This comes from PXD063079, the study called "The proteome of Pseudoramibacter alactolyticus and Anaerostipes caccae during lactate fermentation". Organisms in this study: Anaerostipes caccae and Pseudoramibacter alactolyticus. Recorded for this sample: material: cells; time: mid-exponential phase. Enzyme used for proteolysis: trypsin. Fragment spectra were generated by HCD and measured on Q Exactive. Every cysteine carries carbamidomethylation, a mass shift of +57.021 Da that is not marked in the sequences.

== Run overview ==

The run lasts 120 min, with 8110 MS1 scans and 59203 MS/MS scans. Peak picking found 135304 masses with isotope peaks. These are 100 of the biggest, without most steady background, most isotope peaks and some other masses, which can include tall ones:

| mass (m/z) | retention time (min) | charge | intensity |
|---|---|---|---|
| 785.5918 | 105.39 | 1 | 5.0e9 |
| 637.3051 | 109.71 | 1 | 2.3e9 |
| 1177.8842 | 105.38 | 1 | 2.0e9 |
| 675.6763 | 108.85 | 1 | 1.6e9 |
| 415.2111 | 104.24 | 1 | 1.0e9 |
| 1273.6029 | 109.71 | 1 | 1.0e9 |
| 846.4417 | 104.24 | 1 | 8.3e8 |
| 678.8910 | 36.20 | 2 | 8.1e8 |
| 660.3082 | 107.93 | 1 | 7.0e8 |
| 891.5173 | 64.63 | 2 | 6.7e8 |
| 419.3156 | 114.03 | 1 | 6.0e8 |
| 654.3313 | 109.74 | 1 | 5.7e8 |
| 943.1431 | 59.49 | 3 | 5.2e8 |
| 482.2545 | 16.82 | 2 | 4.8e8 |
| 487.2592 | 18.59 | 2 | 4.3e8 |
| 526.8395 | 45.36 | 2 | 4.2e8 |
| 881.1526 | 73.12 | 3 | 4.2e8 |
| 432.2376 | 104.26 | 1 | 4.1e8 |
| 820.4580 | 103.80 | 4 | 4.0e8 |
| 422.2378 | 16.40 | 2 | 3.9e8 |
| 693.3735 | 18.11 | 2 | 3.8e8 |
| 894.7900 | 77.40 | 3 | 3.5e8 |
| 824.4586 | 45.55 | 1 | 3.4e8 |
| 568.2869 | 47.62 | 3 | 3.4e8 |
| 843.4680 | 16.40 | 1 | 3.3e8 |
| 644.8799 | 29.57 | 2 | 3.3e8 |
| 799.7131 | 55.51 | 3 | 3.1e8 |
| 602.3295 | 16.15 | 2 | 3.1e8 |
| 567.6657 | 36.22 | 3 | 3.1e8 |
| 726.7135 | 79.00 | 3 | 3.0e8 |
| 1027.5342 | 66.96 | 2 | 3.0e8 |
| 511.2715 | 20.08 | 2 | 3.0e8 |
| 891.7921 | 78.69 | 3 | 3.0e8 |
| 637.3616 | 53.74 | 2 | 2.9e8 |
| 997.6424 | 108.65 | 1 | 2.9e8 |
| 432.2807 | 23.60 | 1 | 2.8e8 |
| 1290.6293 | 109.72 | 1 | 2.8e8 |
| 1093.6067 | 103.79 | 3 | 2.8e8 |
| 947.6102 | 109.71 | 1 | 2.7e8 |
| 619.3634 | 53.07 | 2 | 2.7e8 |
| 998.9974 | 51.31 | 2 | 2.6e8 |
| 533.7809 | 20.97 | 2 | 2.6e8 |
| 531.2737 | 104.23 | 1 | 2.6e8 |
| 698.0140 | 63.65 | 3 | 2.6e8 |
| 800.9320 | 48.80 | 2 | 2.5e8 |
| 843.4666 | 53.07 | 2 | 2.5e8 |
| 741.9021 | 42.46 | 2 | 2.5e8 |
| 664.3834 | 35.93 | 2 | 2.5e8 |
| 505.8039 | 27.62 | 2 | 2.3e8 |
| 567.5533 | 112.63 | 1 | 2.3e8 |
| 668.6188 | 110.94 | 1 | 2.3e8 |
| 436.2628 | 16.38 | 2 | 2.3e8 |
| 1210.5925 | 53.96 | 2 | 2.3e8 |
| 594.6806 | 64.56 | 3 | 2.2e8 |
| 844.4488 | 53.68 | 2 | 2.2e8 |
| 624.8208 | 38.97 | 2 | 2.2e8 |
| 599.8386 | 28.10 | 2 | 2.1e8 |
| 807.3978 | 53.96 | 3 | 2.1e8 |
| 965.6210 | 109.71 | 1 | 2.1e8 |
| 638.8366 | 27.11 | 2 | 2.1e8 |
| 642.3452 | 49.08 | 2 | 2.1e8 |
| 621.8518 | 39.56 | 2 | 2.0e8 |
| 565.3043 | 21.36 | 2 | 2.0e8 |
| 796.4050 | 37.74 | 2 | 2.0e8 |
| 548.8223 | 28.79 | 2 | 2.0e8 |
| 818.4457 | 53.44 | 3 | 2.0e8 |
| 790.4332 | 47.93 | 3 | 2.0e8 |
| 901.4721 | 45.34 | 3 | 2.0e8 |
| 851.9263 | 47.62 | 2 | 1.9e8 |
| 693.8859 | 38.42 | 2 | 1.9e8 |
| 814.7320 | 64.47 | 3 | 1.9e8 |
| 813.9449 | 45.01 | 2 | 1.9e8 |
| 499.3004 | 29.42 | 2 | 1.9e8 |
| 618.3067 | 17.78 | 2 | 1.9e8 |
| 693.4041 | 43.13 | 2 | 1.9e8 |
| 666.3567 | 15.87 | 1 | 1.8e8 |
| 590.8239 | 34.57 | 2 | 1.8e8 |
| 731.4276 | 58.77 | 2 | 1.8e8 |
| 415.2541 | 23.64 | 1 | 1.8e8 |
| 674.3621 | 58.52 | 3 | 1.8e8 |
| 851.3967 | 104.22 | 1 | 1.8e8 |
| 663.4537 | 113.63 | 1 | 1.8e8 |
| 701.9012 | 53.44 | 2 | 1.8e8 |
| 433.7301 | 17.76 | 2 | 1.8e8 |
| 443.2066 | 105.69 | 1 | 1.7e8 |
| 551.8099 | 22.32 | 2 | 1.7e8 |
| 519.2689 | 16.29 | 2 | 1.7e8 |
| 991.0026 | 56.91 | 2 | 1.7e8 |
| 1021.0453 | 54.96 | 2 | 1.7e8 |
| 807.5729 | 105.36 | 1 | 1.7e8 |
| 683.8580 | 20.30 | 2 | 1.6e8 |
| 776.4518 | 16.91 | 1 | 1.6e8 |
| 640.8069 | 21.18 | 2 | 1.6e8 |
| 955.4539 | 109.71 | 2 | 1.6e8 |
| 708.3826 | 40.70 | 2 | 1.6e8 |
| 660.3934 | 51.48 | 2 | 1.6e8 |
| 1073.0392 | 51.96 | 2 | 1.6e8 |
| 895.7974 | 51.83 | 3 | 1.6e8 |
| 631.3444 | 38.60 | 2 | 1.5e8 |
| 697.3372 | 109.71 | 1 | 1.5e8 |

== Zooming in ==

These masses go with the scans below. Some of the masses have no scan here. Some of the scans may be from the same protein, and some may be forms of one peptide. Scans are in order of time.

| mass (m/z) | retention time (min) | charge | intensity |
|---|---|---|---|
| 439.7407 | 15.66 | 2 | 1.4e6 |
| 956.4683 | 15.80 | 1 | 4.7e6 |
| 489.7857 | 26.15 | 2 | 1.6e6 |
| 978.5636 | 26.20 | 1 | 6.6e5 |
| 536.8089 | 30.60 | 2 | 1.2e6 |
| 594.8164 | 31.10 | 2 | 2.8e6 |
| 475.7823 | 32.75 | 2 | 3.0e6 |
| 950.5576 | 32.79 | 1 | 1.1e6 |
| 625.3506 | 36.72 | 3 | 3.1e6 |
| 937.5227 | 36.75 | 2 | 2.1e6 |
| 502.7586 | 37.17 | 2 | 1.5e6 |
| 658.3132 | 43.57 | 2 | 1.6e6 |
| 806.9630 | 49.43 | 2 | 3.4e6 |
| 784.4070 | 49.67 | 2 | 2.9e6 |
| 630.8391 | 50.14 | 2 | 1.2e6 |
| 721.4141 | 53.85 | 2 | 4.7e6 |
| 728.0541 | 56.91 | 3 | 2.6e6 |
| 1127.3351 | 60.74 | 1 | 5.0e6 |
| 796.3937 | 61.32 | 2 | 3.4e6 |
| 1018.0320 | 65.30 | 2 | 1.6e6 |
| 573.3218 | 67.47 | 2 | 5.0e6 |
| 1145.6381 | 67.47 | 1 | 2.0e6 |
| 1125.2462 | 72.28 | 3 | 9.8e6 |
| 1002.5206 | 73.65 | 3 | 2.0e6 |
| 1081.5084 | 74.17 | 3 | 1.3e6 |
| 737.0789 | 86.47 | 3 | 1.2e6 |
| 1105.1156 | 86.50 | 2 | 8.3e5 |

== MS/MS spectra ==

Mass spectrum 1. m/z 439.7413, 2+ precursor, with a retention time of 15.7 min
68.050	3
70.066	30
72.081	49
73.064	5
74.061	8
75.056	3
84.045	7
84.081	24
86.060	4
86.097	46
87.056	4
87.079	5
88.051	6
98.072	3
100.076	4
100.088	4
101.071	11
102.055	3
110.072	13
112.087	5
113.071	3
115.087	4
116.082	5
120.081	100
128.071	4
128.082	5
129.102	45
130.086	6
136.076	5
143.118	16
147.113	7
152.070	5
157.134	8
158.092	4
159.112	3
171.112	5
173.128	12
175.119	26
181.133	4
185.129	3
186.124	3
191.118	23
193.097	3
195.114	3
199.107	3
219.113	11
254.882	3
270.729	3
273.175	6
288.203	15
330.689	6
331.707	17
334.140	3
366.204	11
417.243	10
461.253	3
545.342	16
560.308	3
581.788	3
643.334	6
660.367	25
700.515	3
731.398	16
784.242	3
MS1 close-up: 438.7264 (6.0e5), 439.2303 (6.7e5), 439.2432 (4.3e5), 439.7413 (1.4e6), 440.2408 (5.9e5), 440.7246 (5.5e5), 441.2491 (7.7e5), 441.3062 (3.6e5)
Sequence: FADKELR
Match probability: 99%
Protein: Large ribosomal subunit protein uL4 (rplD, E6MHM5)
Explained peaks: 120.081: F immonium | 86.097: L/I immonium | 175.119: y1 | 660.367: y5 | 84.081: K-NH3 immonium | 191.118: a2 | 545.342: y4 | 731.398: y6 | 288.203: y2 | 366.204: y6++ | 219.113: b2 | 417.243: y3 | 84.045: E-H2O immonium | 273.175: y4++ | 643.334: y5-NH3 | 330.689: y5++ | 112.087: R-NH3 immonium | 158.092: y1-NH3 | 102.055: E immonium | 334.140: b3

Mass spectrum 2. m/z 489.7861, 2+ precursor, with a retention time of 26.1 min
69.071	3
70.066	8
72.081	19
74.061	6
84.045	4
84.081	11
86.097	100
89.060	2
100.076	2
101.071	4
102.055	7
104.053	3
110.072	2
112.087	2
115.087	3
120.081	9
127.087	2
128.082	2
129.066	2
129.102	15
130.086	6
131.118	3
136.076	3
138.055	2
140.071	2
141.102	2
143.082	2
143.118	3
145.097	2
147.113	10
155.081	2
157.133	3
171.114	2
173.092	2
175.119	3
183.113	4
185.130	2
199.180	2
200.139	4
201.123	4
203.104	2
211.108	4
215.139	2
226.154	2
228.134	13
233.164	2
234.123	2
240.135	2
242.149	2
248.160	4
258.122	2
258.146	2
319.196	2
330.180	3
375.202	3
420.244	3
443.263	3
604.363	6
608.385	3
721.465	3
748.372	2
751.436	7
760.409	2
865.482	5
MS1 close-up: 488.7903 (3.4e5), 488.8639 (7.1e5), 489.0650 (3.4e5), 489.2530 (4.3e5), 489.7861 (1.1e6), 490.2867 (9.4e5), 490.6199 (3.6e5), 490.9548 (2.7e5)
Sequence: INFIATATK
Match probability: 95%
Protein: Alanine--tRNA ligase (alaS, E6MG87)
Explained peaks: 86.097: L/I immonium | 129.102: y1-H2O | 228.134: b2 | 84.081: K-NH3 immonium | 147.113: y1 | 120.081: F immonium | 751.436: y7 | 130.086: y1-NH3 | 74.061: T immonium | 604.363: y6 | 865.482: y8 | 200.139: a2 | 211.108: b2-NH3 | 248.160: y2 | 375.202: b3 | 420.244: y4 | 157.133: int(IA-CO) | 145.097: int(AT-CO) | 155.081: int(AT-H2O) | 173.092: int(AT) | 319.196: y3 | 185.130: int(IA)

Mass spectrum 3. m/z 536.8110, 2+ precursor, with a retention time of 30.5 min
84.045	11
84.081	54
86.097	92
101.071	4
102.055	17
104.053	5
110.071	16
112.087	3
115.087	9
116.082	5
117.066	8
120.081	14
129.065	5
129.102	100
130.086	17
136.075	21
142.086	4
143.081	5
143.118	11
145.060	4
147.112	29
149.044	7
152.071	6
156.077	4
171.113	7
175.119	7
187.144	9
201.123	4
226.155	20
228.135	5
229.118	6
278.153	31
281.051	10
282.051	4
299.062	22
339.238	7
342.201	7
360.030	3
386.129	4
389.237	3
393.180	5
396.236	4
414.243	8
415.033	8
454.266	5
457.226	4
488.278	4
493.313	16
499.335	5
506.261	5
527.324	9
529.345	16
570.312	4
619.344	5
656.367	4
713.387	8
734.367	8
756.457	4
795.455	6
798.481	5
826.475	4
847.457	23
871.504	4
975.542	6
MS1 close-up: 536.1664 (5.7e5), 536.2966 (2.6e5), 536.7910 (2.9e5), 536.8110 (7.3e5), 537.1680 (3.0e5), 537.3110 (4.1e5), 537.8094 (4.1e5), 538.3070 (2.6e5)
Sequence: PKIDILDMK
Match probability: 90%
Protein: Large ribosomal subunit protein uL4 (rplD, E6MHM5)
Explained peaks: 129.102: y1-H2O | 86.097: L/I immonium | 84.081: K-NH3 immonium | 278.153: y2 | 147.112: y1 | 847.457: y7 | 226.155: b2 | 130.086: y1-NH3 | 734.367: y6 | 342.201: int(IDI) | 339.238: b3 | 975.542: y8 | 795.455: b7 | 104.053: M immonium | 619.344: y5 | 454.266: b4 | 506.261: y4 | 393.180: y3 | 488.278: y8++ | 457.226: int(DILD)

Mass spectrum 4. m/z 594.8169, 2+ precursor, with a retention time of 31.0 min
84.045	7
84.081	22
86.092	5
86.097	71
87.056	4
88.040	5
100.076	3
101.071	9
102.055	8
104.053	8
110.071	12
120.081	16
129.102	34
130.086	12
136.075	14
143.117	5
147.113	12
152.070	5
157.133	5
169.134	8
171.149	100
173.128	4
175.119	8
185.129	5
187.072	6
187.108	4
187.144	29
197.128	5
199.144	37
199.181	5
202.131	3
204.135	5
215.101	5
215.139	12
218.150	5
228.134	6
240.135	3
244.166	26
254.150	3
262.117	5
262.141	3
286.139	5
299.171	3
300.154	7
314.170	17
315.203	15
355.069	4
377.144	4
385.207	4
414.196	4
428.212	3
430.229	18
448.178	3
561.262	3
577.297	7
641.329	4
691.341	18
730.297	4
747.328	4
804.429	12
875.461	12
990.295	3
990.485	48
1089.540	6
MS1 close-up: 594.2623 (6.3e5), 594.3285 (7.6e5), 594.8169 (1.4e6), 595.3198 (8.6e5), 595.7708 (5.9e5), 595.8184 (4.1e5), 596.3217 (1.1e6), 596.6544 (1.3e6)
Sequence: VVDALNFDAPK
Match probability: 99%
Protein: Large ribosomal subunit protein uL4 (rplD, E6MHM5)
Explained peaks: 171.149: a2 | 86.097: L/I immonium | 990.485: y9 | 199.144: b2 | 129.102: y1-H2O | 244.166: y2 | 84.081: K-NH3 immonium | 430.229: y4 | 691.341: y6 | 314.170: b3 | 120.081: F immonium | 315.203: y3 | 130.086: y1-NH3 | 875.461: y8 | 147.113: y1 | 804.429: y7 | 577.297: y5 | 300.154: int(DAL) | 187.072: int(DA) | 228.134: int(LN) | 185.129: int(AL) | 286.139: int(VDA) | 215.101: int(VD) | 88.040: D immonium | 262.117: int(NF) | 157.133: int(AL-CO) | 87.056: N immonium | 414.196: int(DALN) | 385.207: b4 | 377.144: int(NFD) | 187.108: int(VD-CO) | 299.171: int(ALN) | 448.178: int(NFDA)

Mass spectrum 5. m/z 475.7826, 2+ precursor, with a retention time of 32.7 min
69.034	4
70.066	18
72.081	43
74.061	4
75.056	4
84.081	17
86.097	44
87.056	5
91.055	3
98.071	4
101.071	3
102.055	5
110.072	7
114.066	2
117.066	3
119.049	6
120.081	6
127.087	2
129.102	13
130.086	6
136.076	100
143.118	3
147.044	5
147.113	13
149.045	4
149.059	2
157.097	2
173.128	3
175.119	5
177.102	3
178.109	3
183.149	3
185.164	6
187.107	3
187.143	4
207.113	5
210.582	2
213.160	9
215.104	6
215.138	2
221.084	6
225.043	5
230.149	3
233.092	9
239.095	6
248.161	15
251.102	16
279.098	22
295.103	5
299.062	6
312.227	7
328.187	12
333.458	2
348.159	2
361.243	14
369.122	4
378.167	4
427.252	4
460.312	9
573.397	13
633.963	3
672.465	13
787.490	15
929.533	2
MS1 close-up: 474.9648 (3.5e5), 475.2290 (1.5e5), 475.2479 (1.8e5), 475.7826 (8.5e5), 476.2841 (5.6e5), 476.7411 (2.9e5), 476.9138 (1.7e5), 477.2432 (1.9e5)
Sequence: YDVLVLTK
Match probability: 99%
Protein: Large ribosomal subunit protein uL4 (rplD, E6MHM5)
Explained peaks: 136.076: Y immonium | 86.097: L/I immonium | 72.081: V immonium | 279.098: b2 | 84.081: K-NH3 immonium | 251.102: a2 | 787.490: y7 | 248.161: y2 | 361.243: y3 | 147.113: y1 | 129.102: y1-H2O | 672.465: y6 | 573.397: y5 | 328.187: int(DVL) | 213.160: int(VL) | 460.312: y4 | 312.227: int(VLV) | 185.164: int(VL-CO) | 130.086: y1-NH3 | 215.104: int(DV) | 187.143: int(LT-CO) | 74.061: T immonium | 427.252: int(DVLV) | 378.167: b3 | 187.107: int(DV-CO) | 230.149: y2-H2O | 215.138: int(LT)

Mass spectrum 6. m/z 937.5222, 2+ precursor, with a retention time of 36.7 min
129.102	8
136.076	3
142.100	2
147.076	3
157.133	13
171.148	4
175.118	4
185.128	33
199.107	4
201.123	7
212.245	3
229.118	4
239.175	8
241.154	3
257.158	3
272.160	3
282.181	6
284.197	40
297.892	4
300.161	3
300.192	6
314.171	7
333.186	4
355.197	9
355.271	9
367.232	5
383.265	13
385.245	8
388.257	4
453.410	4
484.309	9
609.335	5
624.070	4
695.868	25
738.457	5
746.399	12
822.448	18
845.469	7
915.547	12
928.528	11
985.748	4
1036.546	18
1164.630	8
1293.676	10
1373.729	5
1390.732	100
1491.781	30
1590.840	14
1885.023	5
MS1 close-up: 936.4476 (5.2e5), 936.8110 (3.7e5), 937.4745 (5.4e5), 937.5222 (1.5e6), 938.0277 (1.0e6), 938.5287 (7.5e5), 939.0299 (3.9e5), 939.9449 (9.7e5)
Sequence: ALVVTPEKVDNVYLSAR
Match probability: 99%
Protein: Large ribosomal subunit protein uL4 (rplD, E6MHM5)
Explained peaks: 1390.732: y12 | 284.197: b3 | 185.128: b2 | 1491.781: y13 | 695.868: y12++ | 822.448: y7 | 1036.546: y9 | 1590.840: y14 | 383.265: b4 | 157.133: a2 | 746.399: y13++ | 928.528: prec-H2O++ | 1293.676: y11 | 355.271: a4 | 355.197: int(PEK) | 484.309: b5 | 1164.630: y10 | 845.469: y15++ | 201.123: int(VT) | 300.192: int(VVT) | 282.181: int(VVT-H2O) | 609.335: y5 | 333.186: y3 | 199.107: int(TP) | 175.118: y1 | 136.076: Y immonium | 272.160: int(LSA)

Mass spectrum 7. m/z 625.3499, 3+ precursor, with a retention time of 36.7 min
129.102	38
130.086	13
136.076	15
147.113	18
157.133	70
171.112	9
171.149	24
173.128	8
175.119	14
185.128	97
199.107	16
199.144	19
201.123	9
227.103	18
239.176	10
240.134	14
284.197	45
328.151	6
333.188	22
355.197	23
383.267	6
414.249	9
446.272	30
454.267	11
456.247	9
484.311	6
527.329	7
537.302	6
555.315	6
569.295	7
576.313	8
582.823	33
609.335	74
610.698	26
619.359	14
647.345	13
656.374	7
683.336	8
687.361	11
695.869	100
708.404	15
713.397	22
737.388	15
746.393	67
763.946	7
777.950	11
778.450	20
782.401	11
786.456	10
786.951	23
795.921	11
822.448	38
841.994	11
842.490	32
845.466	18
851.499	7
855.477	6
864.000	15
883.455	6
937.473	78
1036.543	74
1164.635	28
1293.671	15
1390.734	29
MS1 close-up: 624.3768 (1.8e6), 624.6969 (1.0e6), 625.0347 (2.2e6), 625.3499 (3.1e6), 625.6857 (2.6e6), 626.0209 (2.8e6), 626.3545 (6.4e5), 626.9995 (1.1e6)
Same neutral mass as scan 6, at another charge and at about the same time. The peaks in common include that scan's y7, y9, y10, y11, y12, y12++, y13++ and y15++.
Sequence: ALVVTPEKVDNVYLSAR
Match probability: 99%
Protein: Large ribosomal subunit protein uL4 (rplD, E6MHM5)
Explained peaks: 695.869: y12++ | 185.128: b2 | 937.473: y8 | 1036.543: y9 | 609.335: y5 | 157.133: a2 | 746.393: y13++ | 284.197: b3 | 822.448: y7 | 582.823: y10++ | 446.272: y4 | 1390.734: y12 | 1164.635: y10 | 171.149: int(VV-CO) | 355.197: int(PEK) | 333.188: y3 | 199.144: int(VV) | 227.103: int(PE) | 845.466: y15++ | 199.107: int(TP) | 136.076: Y immonium | 708.404: y6 | 1293.671: y11 | 737.388: y13-H2O++ | 175.119: y1 | 647.345: y11++ | 795.921: y14++ | 687.361: y12-NH3++ | 454.267: int(PEKV) | 201.123: int(VT) | 456.247: int(TPEK) | 171.112: int(TP-CO) | 683.336: int(PEKVDN) | 173.128: int(VT-CO) | 569.295: int(PEKVD) | 383.267: b4 | 484.311: b5 | 328.151: int(TPE)

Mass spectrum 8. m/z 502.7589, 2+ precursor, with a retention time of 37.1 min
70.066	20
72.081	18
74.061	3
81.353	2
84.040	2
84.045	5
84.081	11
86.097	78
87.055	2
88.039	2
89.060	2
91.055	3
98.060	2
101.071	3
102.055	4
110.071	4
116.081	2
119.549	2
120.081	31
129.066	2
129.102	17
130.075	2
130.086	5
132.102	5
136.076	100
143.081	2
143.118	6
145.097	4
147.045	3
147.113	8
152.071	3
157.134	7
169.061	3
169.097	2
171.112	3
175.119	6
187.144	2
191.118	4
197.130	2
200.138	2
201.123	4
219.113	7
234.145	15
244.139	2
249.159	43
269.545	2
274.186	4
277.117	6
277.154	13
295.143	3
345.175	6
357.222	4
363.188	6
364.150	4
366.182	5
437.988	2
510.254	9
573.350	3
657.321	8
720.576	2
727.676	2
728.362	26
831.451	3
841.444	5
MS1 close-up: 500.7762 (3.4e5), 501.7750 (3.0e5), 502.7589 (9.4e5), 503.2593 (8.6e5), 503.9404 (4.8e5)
Sequence: YLAFFESK
Match probability: 99%
Protein: Alanine--tRNA ligase (alaS, E6MG87)
Explained peaks: 136.076: Y immonium | 86.097: L/I immonium | 249.159: a2 | 120.081: F immonium | 728.362: y6 | 129.102: y1-H2O | 234.145: y2 | 277.154: b2 | 84.081: K-NH3 immonium | 510.254: y4 | 147.113: y1 | 657.321: y5 | 219.113: int(AF) | 363.188: y3 | 345.175: y3-H2O | 277.117: int(FE) | 130.086: y1-NH3 | 366.182: int(AFF) | 841.444: y7 | 84.045: E-H2O immonium | 364.150: int(FES) | 191.118: int(AF-CO) | 102.055: E immonium | 295.143: int(FF)

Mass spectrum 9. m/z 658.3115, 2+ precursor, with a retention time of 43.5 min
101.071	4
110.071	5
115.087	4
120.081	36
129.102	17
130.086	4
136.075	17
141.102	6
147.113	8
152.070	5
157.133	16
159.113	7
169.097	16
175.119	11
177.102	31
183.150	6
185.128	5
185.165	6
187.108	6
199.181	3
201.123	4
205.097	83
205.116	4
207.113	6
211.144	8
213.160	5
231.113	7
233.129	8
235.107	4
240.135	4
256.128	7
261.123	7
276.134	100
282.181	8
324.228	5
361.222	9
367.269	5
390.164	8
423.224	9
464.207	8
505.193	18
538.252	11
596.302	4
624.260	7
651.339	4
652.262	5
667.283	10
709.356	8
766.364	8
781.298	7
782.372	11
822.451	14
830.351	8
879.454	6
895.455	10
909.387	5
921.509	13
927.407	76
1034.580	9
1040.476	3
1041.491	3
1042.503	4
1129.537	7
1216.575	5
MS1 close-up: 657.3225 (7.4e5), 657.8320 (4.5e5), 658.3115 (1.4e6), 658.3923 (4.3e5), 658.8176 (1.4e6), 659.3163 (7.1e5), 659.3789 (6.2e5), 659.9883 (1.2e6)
Sequence: GFAIPYEDFEK
Match probability: 99%
Protein: Alanine--tRNA ligase (alaS, E6MG87)
Explained peaks: 276.134: b3 | 205.097: b2 | 927.407: y7 | 120.081: F immonium | 177.102: a2 | 505.193: int(PYED) | 129.102: y1-H2O | 136.075: Y immonium | 157.133: int(AI-CO) | 538.252: y4 | 423.224: y3 | 147.113: y1 | 830.351: y6 | 464.207: y7++ | 233.129: int(PY-CO) | 390.164: int(PYE) | 282.181: int(AIP) | 211.144: int(IP) | 261.123: int(PY) | 781.298: int(PYEDFE) | 183.150: int(IP-CO) | 909.387: y7-H2O | 185.128: int(AI) | 652.262: int(PYEDF) | 130.086: y1-NH3 | 1040.476: b9

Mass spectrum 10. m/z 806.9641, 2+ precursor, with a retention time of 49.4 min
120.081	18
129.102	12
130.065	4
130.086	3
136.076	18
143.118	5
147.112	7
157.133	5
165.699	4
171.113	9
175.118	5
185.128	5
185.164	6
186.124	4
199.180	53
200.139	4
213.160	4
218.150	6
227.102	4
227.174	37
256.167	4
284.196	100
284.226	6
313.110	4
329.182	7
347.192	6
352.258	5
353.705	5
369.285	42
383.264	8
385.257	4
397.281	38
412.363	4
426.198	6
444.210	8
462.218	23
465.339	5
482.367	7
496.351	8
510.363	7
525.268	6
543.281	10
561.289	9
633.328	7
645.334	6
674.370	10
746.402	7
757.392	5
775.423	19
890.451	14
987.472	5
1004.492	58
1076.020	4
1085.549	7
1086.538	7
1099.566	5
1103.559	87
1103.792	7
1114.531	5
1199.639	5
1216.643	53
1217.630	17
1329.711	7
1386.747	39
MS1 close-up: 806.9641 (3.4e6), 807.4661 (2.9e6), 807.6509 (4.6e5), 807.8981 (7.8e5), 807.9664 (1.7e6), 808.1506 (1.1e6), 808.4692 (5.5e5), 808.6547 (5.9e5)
Sequence: ILGLIVNDTLVDEAK
Match probability: 99%
Protein: Alanine--tRNA ligase (alaS, E6MG87)
Explained peaks: 284.196: b3 | 1103.559: y10 | 1004.492: y9 | 199.180: a2 | 1216.643: y11 | 369.285: a4 | 1386.747: y13 | 397.281: b4 | 227.174: b2 | 462.218: y4 | 775.423: y7 | 890.451: y8 | 129.102: y1-H2O | 543.281: y5-H2O | 674.370: y6 | 561.289: y5 | 171.113: int(LG) | 383.264: int(GLIV) | 444.210: y4-H2O | 147.112: y1 | 1329.711: y12 | 482.367: a5 | 1086.538: y10-NH3 | 510.363: b5 | 329.182: y3-H2O | 1085.549: y10-H2O | 185.164: int(IV-CO) | 218.150: y2 | 347.192: y3 | 143.118: int(LG-CO) | 987.472: y9-NH3 | 213.160: int(IV) | 200.139: y2-H2O | 130.086: y1-NH3

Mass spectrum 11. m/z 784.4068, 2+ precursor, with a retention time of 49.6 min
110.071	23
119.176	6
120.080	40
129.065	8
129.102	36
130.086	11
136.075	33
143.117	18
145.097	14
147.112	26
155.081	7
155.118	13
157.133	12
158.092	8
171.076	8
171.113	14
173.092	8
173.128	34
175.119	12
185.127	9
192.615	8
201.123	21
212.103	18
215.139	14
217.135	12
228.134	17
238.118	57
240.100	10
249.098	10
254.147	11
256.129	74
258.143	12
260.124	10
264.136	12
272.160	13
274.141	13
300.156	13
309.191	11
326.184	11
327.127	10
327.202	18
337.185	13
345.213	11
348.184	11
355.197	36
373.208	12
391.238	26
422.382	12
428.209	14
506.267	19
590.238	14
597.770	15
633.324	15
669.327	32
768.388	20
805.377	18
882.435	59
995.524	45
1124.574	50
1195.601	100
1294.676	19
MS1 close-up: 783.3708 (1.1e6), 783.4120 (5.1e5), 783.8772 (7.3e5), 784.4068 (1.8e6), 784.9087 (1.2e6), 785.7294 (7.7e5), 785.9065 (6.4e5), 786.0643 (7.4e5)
Sequence: ATTVAELNVYDMLK
Match probability: 99%
Protein: Large ribosomal subunit protein uL4 (rplD, E6MHM5)
Explained peaks: 1195.601: y10 | 256.129: b3-H2O | 882.435: y7 | 1124.574: y9 | 995.524: y8 | 129.102: y1-H2O | 355.197: b4-H2O | 173.128: int(TV-CO) | 136.075: Y immonium | 669.327: y5 | 147.112: y1 | 391.238: y3 | 201.123: int(TV) | 768.388: y6 | 506.267: y4 | 1294.676: y11 | 143.117: int(VA-CO) | 327.202: int(LNV) | 228.134: int(LN) | 171.113: int(VA) | 145.097: a2 | 300.156: int(VAE) | 274.141: b3 | 272.160: int(TVA) | 373.208: b4 | 345.213: a4 | 130.086: y1-NH3 | 173.092: b2 | 155.081: b2-H2O

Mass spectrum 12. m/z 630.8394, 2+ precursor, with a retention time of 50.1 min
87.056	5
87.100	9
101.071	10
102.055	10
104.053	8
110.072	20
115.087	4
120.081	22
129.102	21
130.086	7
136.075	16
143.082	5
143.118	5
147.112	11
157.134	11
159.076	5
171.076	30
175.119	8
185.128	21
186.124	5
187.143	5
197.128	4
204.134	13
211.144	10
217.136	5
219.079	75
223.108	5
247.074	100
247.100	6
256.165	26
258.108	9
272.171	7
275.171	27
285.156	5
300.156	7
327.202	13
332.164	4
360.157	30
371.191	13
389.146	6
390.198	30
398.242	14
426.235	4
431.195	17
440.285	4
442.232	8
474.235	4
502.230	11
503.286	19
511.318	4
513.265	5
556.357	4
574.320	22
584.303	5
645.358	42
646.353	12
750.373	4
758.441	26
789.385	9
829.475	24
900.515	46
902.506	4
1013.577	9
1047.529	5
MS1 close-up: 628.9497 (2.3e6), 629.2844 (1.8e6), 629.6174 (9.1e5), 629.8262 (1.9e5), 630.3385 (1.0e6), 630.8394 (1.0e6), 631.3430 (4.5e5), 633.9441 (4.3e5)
Sequence: DMIAALAAIDAGK at M+1
Match probability: 99%
Protein: Large ribosomal subunit protein uL4 (rplD, E6MHM5)
Explained peaks: 247.074: b2 | 219.079: a2 | 900.515: y10 | 645.358: y7 | 390.198: y4 | 360.157: b3 | 275.171: y3 | 256.165: int(IAA) | 758.441: y8 | 829.475: y9 | 574.320: y6 | 129.102: y1-H2O | 185.128: int(IA) | 503.286: y5 | 431.195: b4 | 327.202: int(AALA) | 204.134: y2 | 371.191: int(AAID) | 502.230: b5 | 157.134: int(IA-CO) | 147.112: y1 | 104.053: M immonium | 300.156: int(AID) | 130.086: y1-NH3 | 186.124: y2-H2O | 143.082: int(AA) | 332.164: a3 | 115.087: int(AA-CO) | 474.235: a5

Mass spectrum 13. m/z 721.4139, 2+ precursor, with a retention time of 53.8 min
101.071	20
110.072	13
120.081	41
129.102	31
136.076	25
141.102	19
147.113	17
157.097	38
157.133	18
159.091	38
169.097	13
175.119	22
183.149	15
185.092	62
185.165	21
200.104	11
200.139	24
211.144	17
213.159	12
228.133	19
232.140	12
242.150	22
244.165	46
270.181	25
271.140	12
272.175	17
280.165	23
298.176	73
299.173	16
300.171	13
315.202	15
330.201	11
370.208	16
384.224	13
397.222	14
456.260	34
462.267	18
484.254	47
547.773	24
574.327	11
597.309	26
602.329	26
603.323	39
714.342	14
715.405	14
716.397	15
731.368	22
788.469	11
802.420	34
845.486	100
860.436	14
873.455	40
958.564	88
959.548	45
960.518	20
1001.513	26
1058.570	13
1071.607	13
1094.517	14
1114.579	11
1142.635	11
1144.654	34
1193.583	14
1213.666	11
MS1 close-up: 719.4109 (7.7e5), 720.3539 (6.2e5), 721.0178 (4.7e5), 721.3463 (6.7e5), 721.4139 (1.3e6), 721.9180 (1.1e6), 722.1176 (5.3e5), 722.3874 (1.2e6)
Sequence: SPLWIGGGVIFAPK
Match probability: 99%
Protein: Large ribosomal subunit protein uL4 (rplD, E6MHM5)
Explained peaks: 845.486: y9 | 958.564: y10 | 298.176: b3 | 185.092: b2 | 484.254: b4 | 244.165: y2 | 120.081: F immonium | 159.091: W immonium | 157.097: a2 | 1144.654: y11 | 456.260: a4 | 129.102: y1-H2O | 270.181: a3 | 280.165: b3-H2O | 185.165: int(VI-CO) | 228.133: int(IGG) | 141.102: int(AP-CO) | 462.267: y4 | 147.113: y1 | 211.144: int(PL) | 272.175: int(LW-CO) | 183.149: int(PL-CO) | 315.202: y3 | 397.222: int(PLW) | 300.171: int(LW) | 169.097: int(AP) | 271.140: int(GGGV) | 213.159: int(VI) | 788.469: y8

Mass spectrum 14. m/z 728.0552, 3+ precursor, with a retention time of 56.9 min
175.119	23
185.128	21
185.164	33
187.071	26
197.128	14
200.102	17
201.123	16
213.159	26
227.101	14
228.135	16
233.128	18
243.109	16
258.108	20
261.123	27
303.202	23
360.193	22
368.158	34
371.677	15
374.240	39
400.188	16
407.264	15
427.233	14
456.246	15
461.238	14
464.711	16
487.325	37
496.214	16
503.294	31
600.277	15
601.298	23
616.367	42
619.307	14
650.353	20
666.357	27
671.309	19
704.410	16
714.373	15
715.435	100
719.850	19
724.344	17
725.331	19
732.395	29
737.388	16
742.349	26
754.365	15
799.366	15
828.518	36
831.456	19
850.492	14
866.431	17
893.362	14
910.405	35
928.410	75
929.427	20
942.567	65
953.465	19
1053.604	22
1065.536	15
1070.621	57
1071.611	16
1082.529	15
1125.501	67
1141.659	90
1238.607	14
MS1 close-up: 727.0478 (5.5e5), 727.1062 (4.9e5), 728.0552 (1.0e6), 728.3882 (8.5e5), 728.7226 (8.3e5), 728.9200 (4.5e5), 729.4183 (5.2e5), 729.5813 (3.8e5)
Sequence: QQQAGSAAGEIAQNIVEIAGVK
Match probability: 99%
Protein: Alanine--tRNA ligase (alaS, E6MG87)
Explained peaks: 715.435: y7 | 1141.659: y11 | 928.410: b10 | 942.567: y9 | 1070.621: y10 | 616.367: y6 | 374.240: y4 | 487.325: y5 | 828.518: y8 | 910.405: b10-H2O | 368.158: b3-NH3 | 185.164: int(IV-CO) | 742.349: b8 | 213.159: int(IV) | 187.071: int(GE) | 303.202: y3 | 1053.604: y10-NH3 | 185.128: int(IA) | 258.108: int(AGE) | 671.309: b7 | 724.344: b8-H2O | 200.102: int(QA) | 228.135: int(NI) | 243.109: int(QN) | 496.214: b5-NH3 | 456.246: int(NIVE) | 799.366: b9 | 600.277: b6 | 427.233: int(IAQN)

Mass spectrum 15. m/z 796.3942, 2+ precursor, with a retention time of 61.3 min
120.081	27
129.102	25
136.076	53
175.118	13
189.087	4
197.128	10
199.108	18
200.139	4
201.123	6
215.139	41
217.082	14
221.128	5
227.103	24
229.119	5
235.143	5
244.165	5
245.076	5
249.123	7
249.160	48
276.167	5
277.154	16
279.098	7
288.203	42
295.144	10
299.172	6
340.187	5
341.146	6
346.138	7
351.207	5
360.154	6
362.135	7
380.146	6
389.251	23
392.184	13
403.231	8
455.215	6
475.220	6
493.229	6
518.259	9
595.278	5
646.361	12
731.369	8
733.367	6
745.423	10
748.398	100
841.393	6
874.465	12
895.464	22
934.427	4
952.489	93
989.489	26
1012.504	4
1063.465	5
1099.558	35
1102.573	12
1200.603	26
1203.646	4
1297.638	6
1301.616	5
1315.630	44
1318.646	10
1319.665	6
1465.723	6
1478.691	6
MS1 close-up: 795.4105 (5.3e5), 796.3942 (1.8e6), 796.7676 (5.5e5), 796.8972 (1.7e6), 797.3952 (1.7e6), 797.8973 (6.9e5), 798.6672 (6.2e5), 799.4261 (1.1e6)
Sequence: LYDTFGFPFDLTR
Match probability: 99%
Protein: Alanine--tRNA ligase (alaS, E6MG87)
Explained peaks: 748.398: y6 | 952.489: y8 | 136.076: Y immonium | 249.160: a2 | 1315.630: y11 | 215.139: int(LT) | 1099.558: y9 | 120.081: F immonium | 1200.603: y10 | 389.251: y3 | 895.464: y7 | 277.154: b2 | 217.082: int(DT) | 175.118: y1 | 392.184: b3 | 197.128: int(LT-H2O) | 731.369: y6-NH3 | 362.135: int(YDT-H2O) | 249.123: int(TF) | 279.098: int(YD) | 1478.691: y12 | 493.229: b4 | 380.146: int(YDT) | 360.154: int(PFD) | 475.220: b4-H2O | 201.123: int(DL-CO) | 276.167: y2 | 221.128: int(TF-CO) | 229.119: int(DL) | 189.087: int(DT-CO)

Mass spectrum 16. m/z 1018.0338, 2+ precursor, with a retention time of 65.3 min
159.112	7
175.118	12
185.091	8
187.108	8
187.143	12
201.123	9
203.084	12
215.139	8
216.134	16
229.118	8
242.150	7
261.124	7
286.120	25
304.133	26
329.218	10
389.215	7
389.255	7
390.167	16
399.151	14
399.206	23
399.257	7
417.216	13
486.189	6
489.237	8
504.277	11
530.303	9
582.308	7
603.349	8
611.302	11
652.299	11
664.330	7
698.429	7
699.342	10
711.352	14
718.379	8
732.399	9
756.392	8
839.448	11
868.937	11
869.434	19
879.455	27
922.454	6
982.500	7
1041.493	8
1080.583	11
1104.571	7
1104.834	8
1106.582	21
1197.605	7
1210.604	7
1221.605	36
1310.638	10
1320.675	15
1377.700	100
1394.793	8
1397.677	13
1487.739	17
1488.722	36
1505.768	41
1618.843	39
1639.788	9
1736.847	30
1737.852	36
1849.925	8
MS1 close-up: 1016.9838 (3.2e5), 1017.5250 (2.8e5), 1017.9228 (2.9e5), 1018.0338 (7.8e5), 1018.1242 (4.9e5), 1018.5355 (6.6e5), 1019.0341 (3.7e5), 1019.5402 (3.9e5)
Sequence: MATILQGVDNIFEVDTIR
Match probability: 99%
Protein: Alanine--tRNA ligase (alaS, E6MG87)
Explained peaks: 1377.700: y12 | 1505.768: y13 | 1618.843: y14 | 1221.605: y10 | 1488.722: y13-NH3 | 879.455: y7 | 304.133: b3 | 286.120: b3-H2O | 399.206: b4-H2O | 1106.582: y9 | 1487.739: y13-H2O | 1320.675: y11 | 417.216: b4 | 187.143: int(TI-CO) | 203.084: b2 | 175.118: y1 | 504.277: y4 | 611.302: y10++ | 732.399: y6 | 530.303: b5 | 201.123: int(EV-CO) | 215.139: int(TI) | 603.349: y5 | 229.118: int(EV) | 389.255: y3 | 399.257: int(ATIL) | 242.150: int(LQ)

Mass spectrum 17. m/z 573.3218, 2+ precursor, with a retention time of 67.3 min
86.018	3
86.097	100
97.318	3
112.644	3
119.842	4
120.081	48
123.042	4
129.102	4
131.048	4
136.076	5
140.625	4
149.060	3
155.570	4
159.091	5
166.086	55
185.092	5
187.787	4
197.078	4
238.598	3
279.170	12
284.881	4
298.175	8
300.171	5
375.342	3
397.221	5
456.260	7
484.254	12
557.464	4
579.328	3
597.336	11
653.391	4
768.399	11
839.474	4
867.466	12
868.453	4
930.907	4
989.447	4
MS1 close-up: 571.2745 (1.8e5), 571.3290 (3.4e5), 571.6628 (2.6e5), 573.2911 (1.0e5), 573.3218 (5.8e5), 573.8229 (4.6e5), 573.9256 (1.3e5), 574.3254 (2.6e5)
Compared with scan 13, the neutral mass is about 296.18 Da lighter. Recurring here: scan 13's b2, b3 and b4. Shifted by that mass: that scan's y4 to 166.086 (y1 here).
Sequence: SPLWIGGGVIF
Match probability: 99%
Protein: Large ribosomal subunit protein uL4 (rplD, E6MHM5)
Explained peaks: 86.097: L/I immonium | 166.086: y1 | 120.081: F immonium | 867.466: b9 | 484.254: b4 | 279.170: y2 | 768.399: b8 | 597.336: b5 | 298.175: b3 | 456.260: a4 | 159.091: W immonium | 185.092: b2 | 300.171: int(LW) | 397.221: int(PLW) | 839.474: a9 | 579.328: b5-H2O

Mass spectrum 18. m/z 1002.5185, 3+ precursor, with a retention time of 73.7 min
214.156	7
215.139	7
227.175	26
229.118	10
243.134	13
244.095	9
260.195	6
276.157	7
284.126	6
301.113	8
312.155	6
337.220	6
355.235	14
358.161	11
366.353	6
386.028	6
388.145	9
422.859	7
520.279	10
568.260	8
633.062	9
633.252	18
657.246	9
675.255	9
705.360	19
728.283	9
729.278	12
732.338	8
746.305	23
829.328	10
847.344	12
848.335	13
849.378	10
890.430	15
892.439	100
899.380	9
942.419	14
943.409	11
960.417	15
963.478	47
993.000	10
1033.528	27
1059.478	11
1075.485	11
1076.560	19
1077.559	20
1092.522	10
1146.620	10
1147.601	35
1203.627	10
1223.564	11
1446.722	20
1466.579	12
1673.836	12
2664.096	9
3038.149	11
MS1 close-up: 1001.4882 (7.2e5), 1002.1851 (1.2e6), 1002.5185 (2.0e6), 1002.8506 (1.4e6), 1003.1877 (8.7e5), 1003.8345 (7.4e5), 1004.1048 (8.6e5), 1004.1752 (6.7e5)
Sequence: IIQIEEERFDATIDQGLSQLNAMLEK at M+1
Match probability: 90%
Protein: Alanine--tRNA ligase (alaS, E6MG87)
Explained peaks: 892.439: b15-H2O++ | 1033.528: y9 | 227.175: b2 | 1446.722: y13 | 705.360: y6 | 355.235: b3 | 1673.836: b14 | 520.279: y4 | 1203.627: y11 | 1146.620: y10 | 301.113: int(DQG) | 276.157: y2 | 337.220: b3-H2O

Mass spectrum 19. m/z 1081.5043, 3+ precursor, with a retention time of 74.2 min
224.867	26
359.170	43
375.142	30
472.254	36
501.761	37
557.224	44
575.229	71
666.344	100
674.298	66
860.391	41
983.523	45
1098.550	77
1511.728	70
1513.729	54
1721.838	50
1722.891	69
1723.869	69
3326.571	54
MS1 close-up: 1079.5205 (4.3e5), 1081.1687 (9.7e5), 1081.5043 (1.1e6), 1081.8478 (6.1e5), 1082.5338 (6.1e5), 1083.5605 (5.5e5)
Sequence: AESDTAVWADDPFNPLGADAVDAFVGYDALK at M+2
Match probability: 30%
Other possibilities: AESDTAVWADDPFN(+0.98)PLGADAVDAFVGYDALK at M+1, probability 25%
Protein: Alanine--tRNA ligase (alaS, E6MG87), if the peptide is right
Explained peaks for the leading candidate: 666.344: y6 | 1098.550: y10 | 575.229: b6 | 1511.728: y15 | 674.298: b7 | 983.523: y9 | 557.224: b6-H2O | 359.170: int(PFN) | 860.391: b8 | 472.254: int(FNPL)

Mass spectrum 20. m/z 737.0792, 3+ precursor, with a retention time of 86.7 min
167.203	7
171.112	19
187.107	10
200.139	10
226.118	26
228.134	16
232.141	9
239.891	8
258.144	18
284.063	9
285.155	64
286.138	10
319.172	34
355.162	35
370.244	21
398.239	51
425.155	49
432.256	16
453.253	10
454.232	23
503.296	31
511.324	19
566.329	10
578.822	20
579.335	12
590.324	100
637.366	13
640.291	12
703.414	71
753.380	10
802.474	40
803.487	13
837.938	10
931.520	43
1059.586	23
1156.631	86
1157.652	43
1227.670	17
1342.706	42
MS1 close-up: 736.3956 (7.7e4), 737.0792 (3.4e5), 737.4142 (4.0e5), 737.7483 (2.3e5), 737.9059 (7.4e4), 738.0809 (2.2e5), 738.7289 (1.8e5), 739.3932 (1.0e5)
Sequence: GINIISVAVDAPQEVISALSGR
Match probability: 99%
Protein: Putative iron-only hydrogenase system regulator (HMP0721_0219, E6MDY6)
Explained peaks: 590.324: y6 | 1156.631: y11 | 703.414: y7 | 285.155: b3 | 398.239: b4 | 931.520: y9 | 1342.706: y13 | 802.474: y8 | 355.162: int(PQE) | 319.172: y3 | 503.296: y5 | 226.118: int(PQ) | 1059.586: y10 | 454.232: int(PQEV) | 370.244: a4 | 578.822: y11++ | 171.112: b2 | 511.324: b5 | 258.144: int(SVA) | 1227.670: y12 | 228.134: int(IN) | 432.256: y4 | 286.138: int(AVD) | 200.139: int(IN-CO) | 187.107: int(SV) | 232.141: y2

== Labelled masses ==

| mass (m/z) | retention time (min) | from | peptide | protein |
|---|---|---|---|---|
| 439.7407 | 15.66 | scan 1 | FADKELR | rplD |
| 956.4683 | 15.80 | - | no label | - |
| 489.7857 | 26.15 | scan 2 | INFIATATK | alaS |
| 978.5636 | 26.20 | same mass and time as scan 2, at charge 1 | INFIATATK | alaS |
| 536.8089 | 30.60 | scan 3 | PKIDILDMK | rplD |
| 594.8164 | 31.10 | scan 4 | VVDALNFDAPK | rplD |
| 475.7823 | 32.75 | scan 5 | YDVLVLTK | rplD |
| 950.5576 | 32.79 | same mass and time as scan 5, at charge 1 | YDVLVLTK | rplD |
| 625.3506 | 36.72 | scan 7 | ALVVTPEKVDNVYLSAR | rplD |
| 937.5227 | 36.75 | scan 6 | ALVVTPEKVDNVYLSAR | rplD |
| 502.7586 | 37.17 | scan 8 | YLAFFESK | alaS |
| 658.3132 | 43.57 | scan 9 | GFAIPYEDFEK | alaS |
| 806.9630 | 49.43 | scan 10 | ILGLIVNDTLVDEAK | alaS |
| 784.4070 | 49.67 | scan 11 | ATTVAELNVYDMLK | rplD |
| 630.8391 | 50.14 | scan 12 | DMIAALAAIDAGK at M+1 | rplD |
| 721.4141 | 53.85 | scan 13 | SPLWIGGGVIFAPK | rplD |
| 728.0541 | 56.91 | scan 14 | QQQAGSAAGEIAQNIVEIAGVK | alaS |
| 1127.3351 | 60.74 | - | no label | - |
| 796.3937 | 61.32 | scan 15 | LYDTFGFPFDLTR | alaS |
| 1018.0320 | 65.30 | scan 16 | MATILQGVDNIFEVDTIR | alaS |
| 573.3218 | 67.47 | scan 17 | SPLWIGGGVIF | rplD |
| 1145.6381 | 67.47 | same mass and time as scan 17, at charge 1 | SPLWIGGGVIF | rplD |
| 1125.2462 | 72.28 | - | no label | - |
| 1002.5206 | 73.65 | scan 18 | IIQIEEERFDATIDQGLSQLNAMLEK at M+1 | alaS |
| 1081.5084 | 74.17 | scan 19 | AESDTAVWADDPFNPLGADAVDAFVGYDALK at M+2 (only a guess) | alaS, if the peptide is right |
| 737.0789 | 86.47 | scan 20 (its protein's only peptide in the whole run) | GINIISVAVDAPQEVISALSGR | Putative iron-only hydrogenase system regulator (E6MDY6) (rests on one peptide) |
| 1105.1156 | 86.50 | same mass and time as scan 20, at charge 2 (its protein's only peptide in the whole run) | GINIISVAVDAPQEVISALSGR | Putative iron-only hydrogenase system regulator (E6MDY6) (rests on one peptide) |

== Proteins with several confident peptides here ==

- Scans 1, 3, 4, 5, 6, 7, 11, 12, 13 and 17: 9 peptides of Large ribosomal subunit protein uL4 (rplD, E6MHM5). These scans cover residues 2-10, 80-93, 118-135, 138-167 and 174-195 of its 206 residues.
- Scans 2, 8, 9, 10, 14, 15, 16 and 18: 8 peptides of Alanine--tRNA ligase (alaS, E6MG87). These scans cover residues 13-20, 231-248, 350-375, 394-406, 413-423, 472-486, 756-777 and 817-825 of its 882 residues. Scan 19 may belong here too.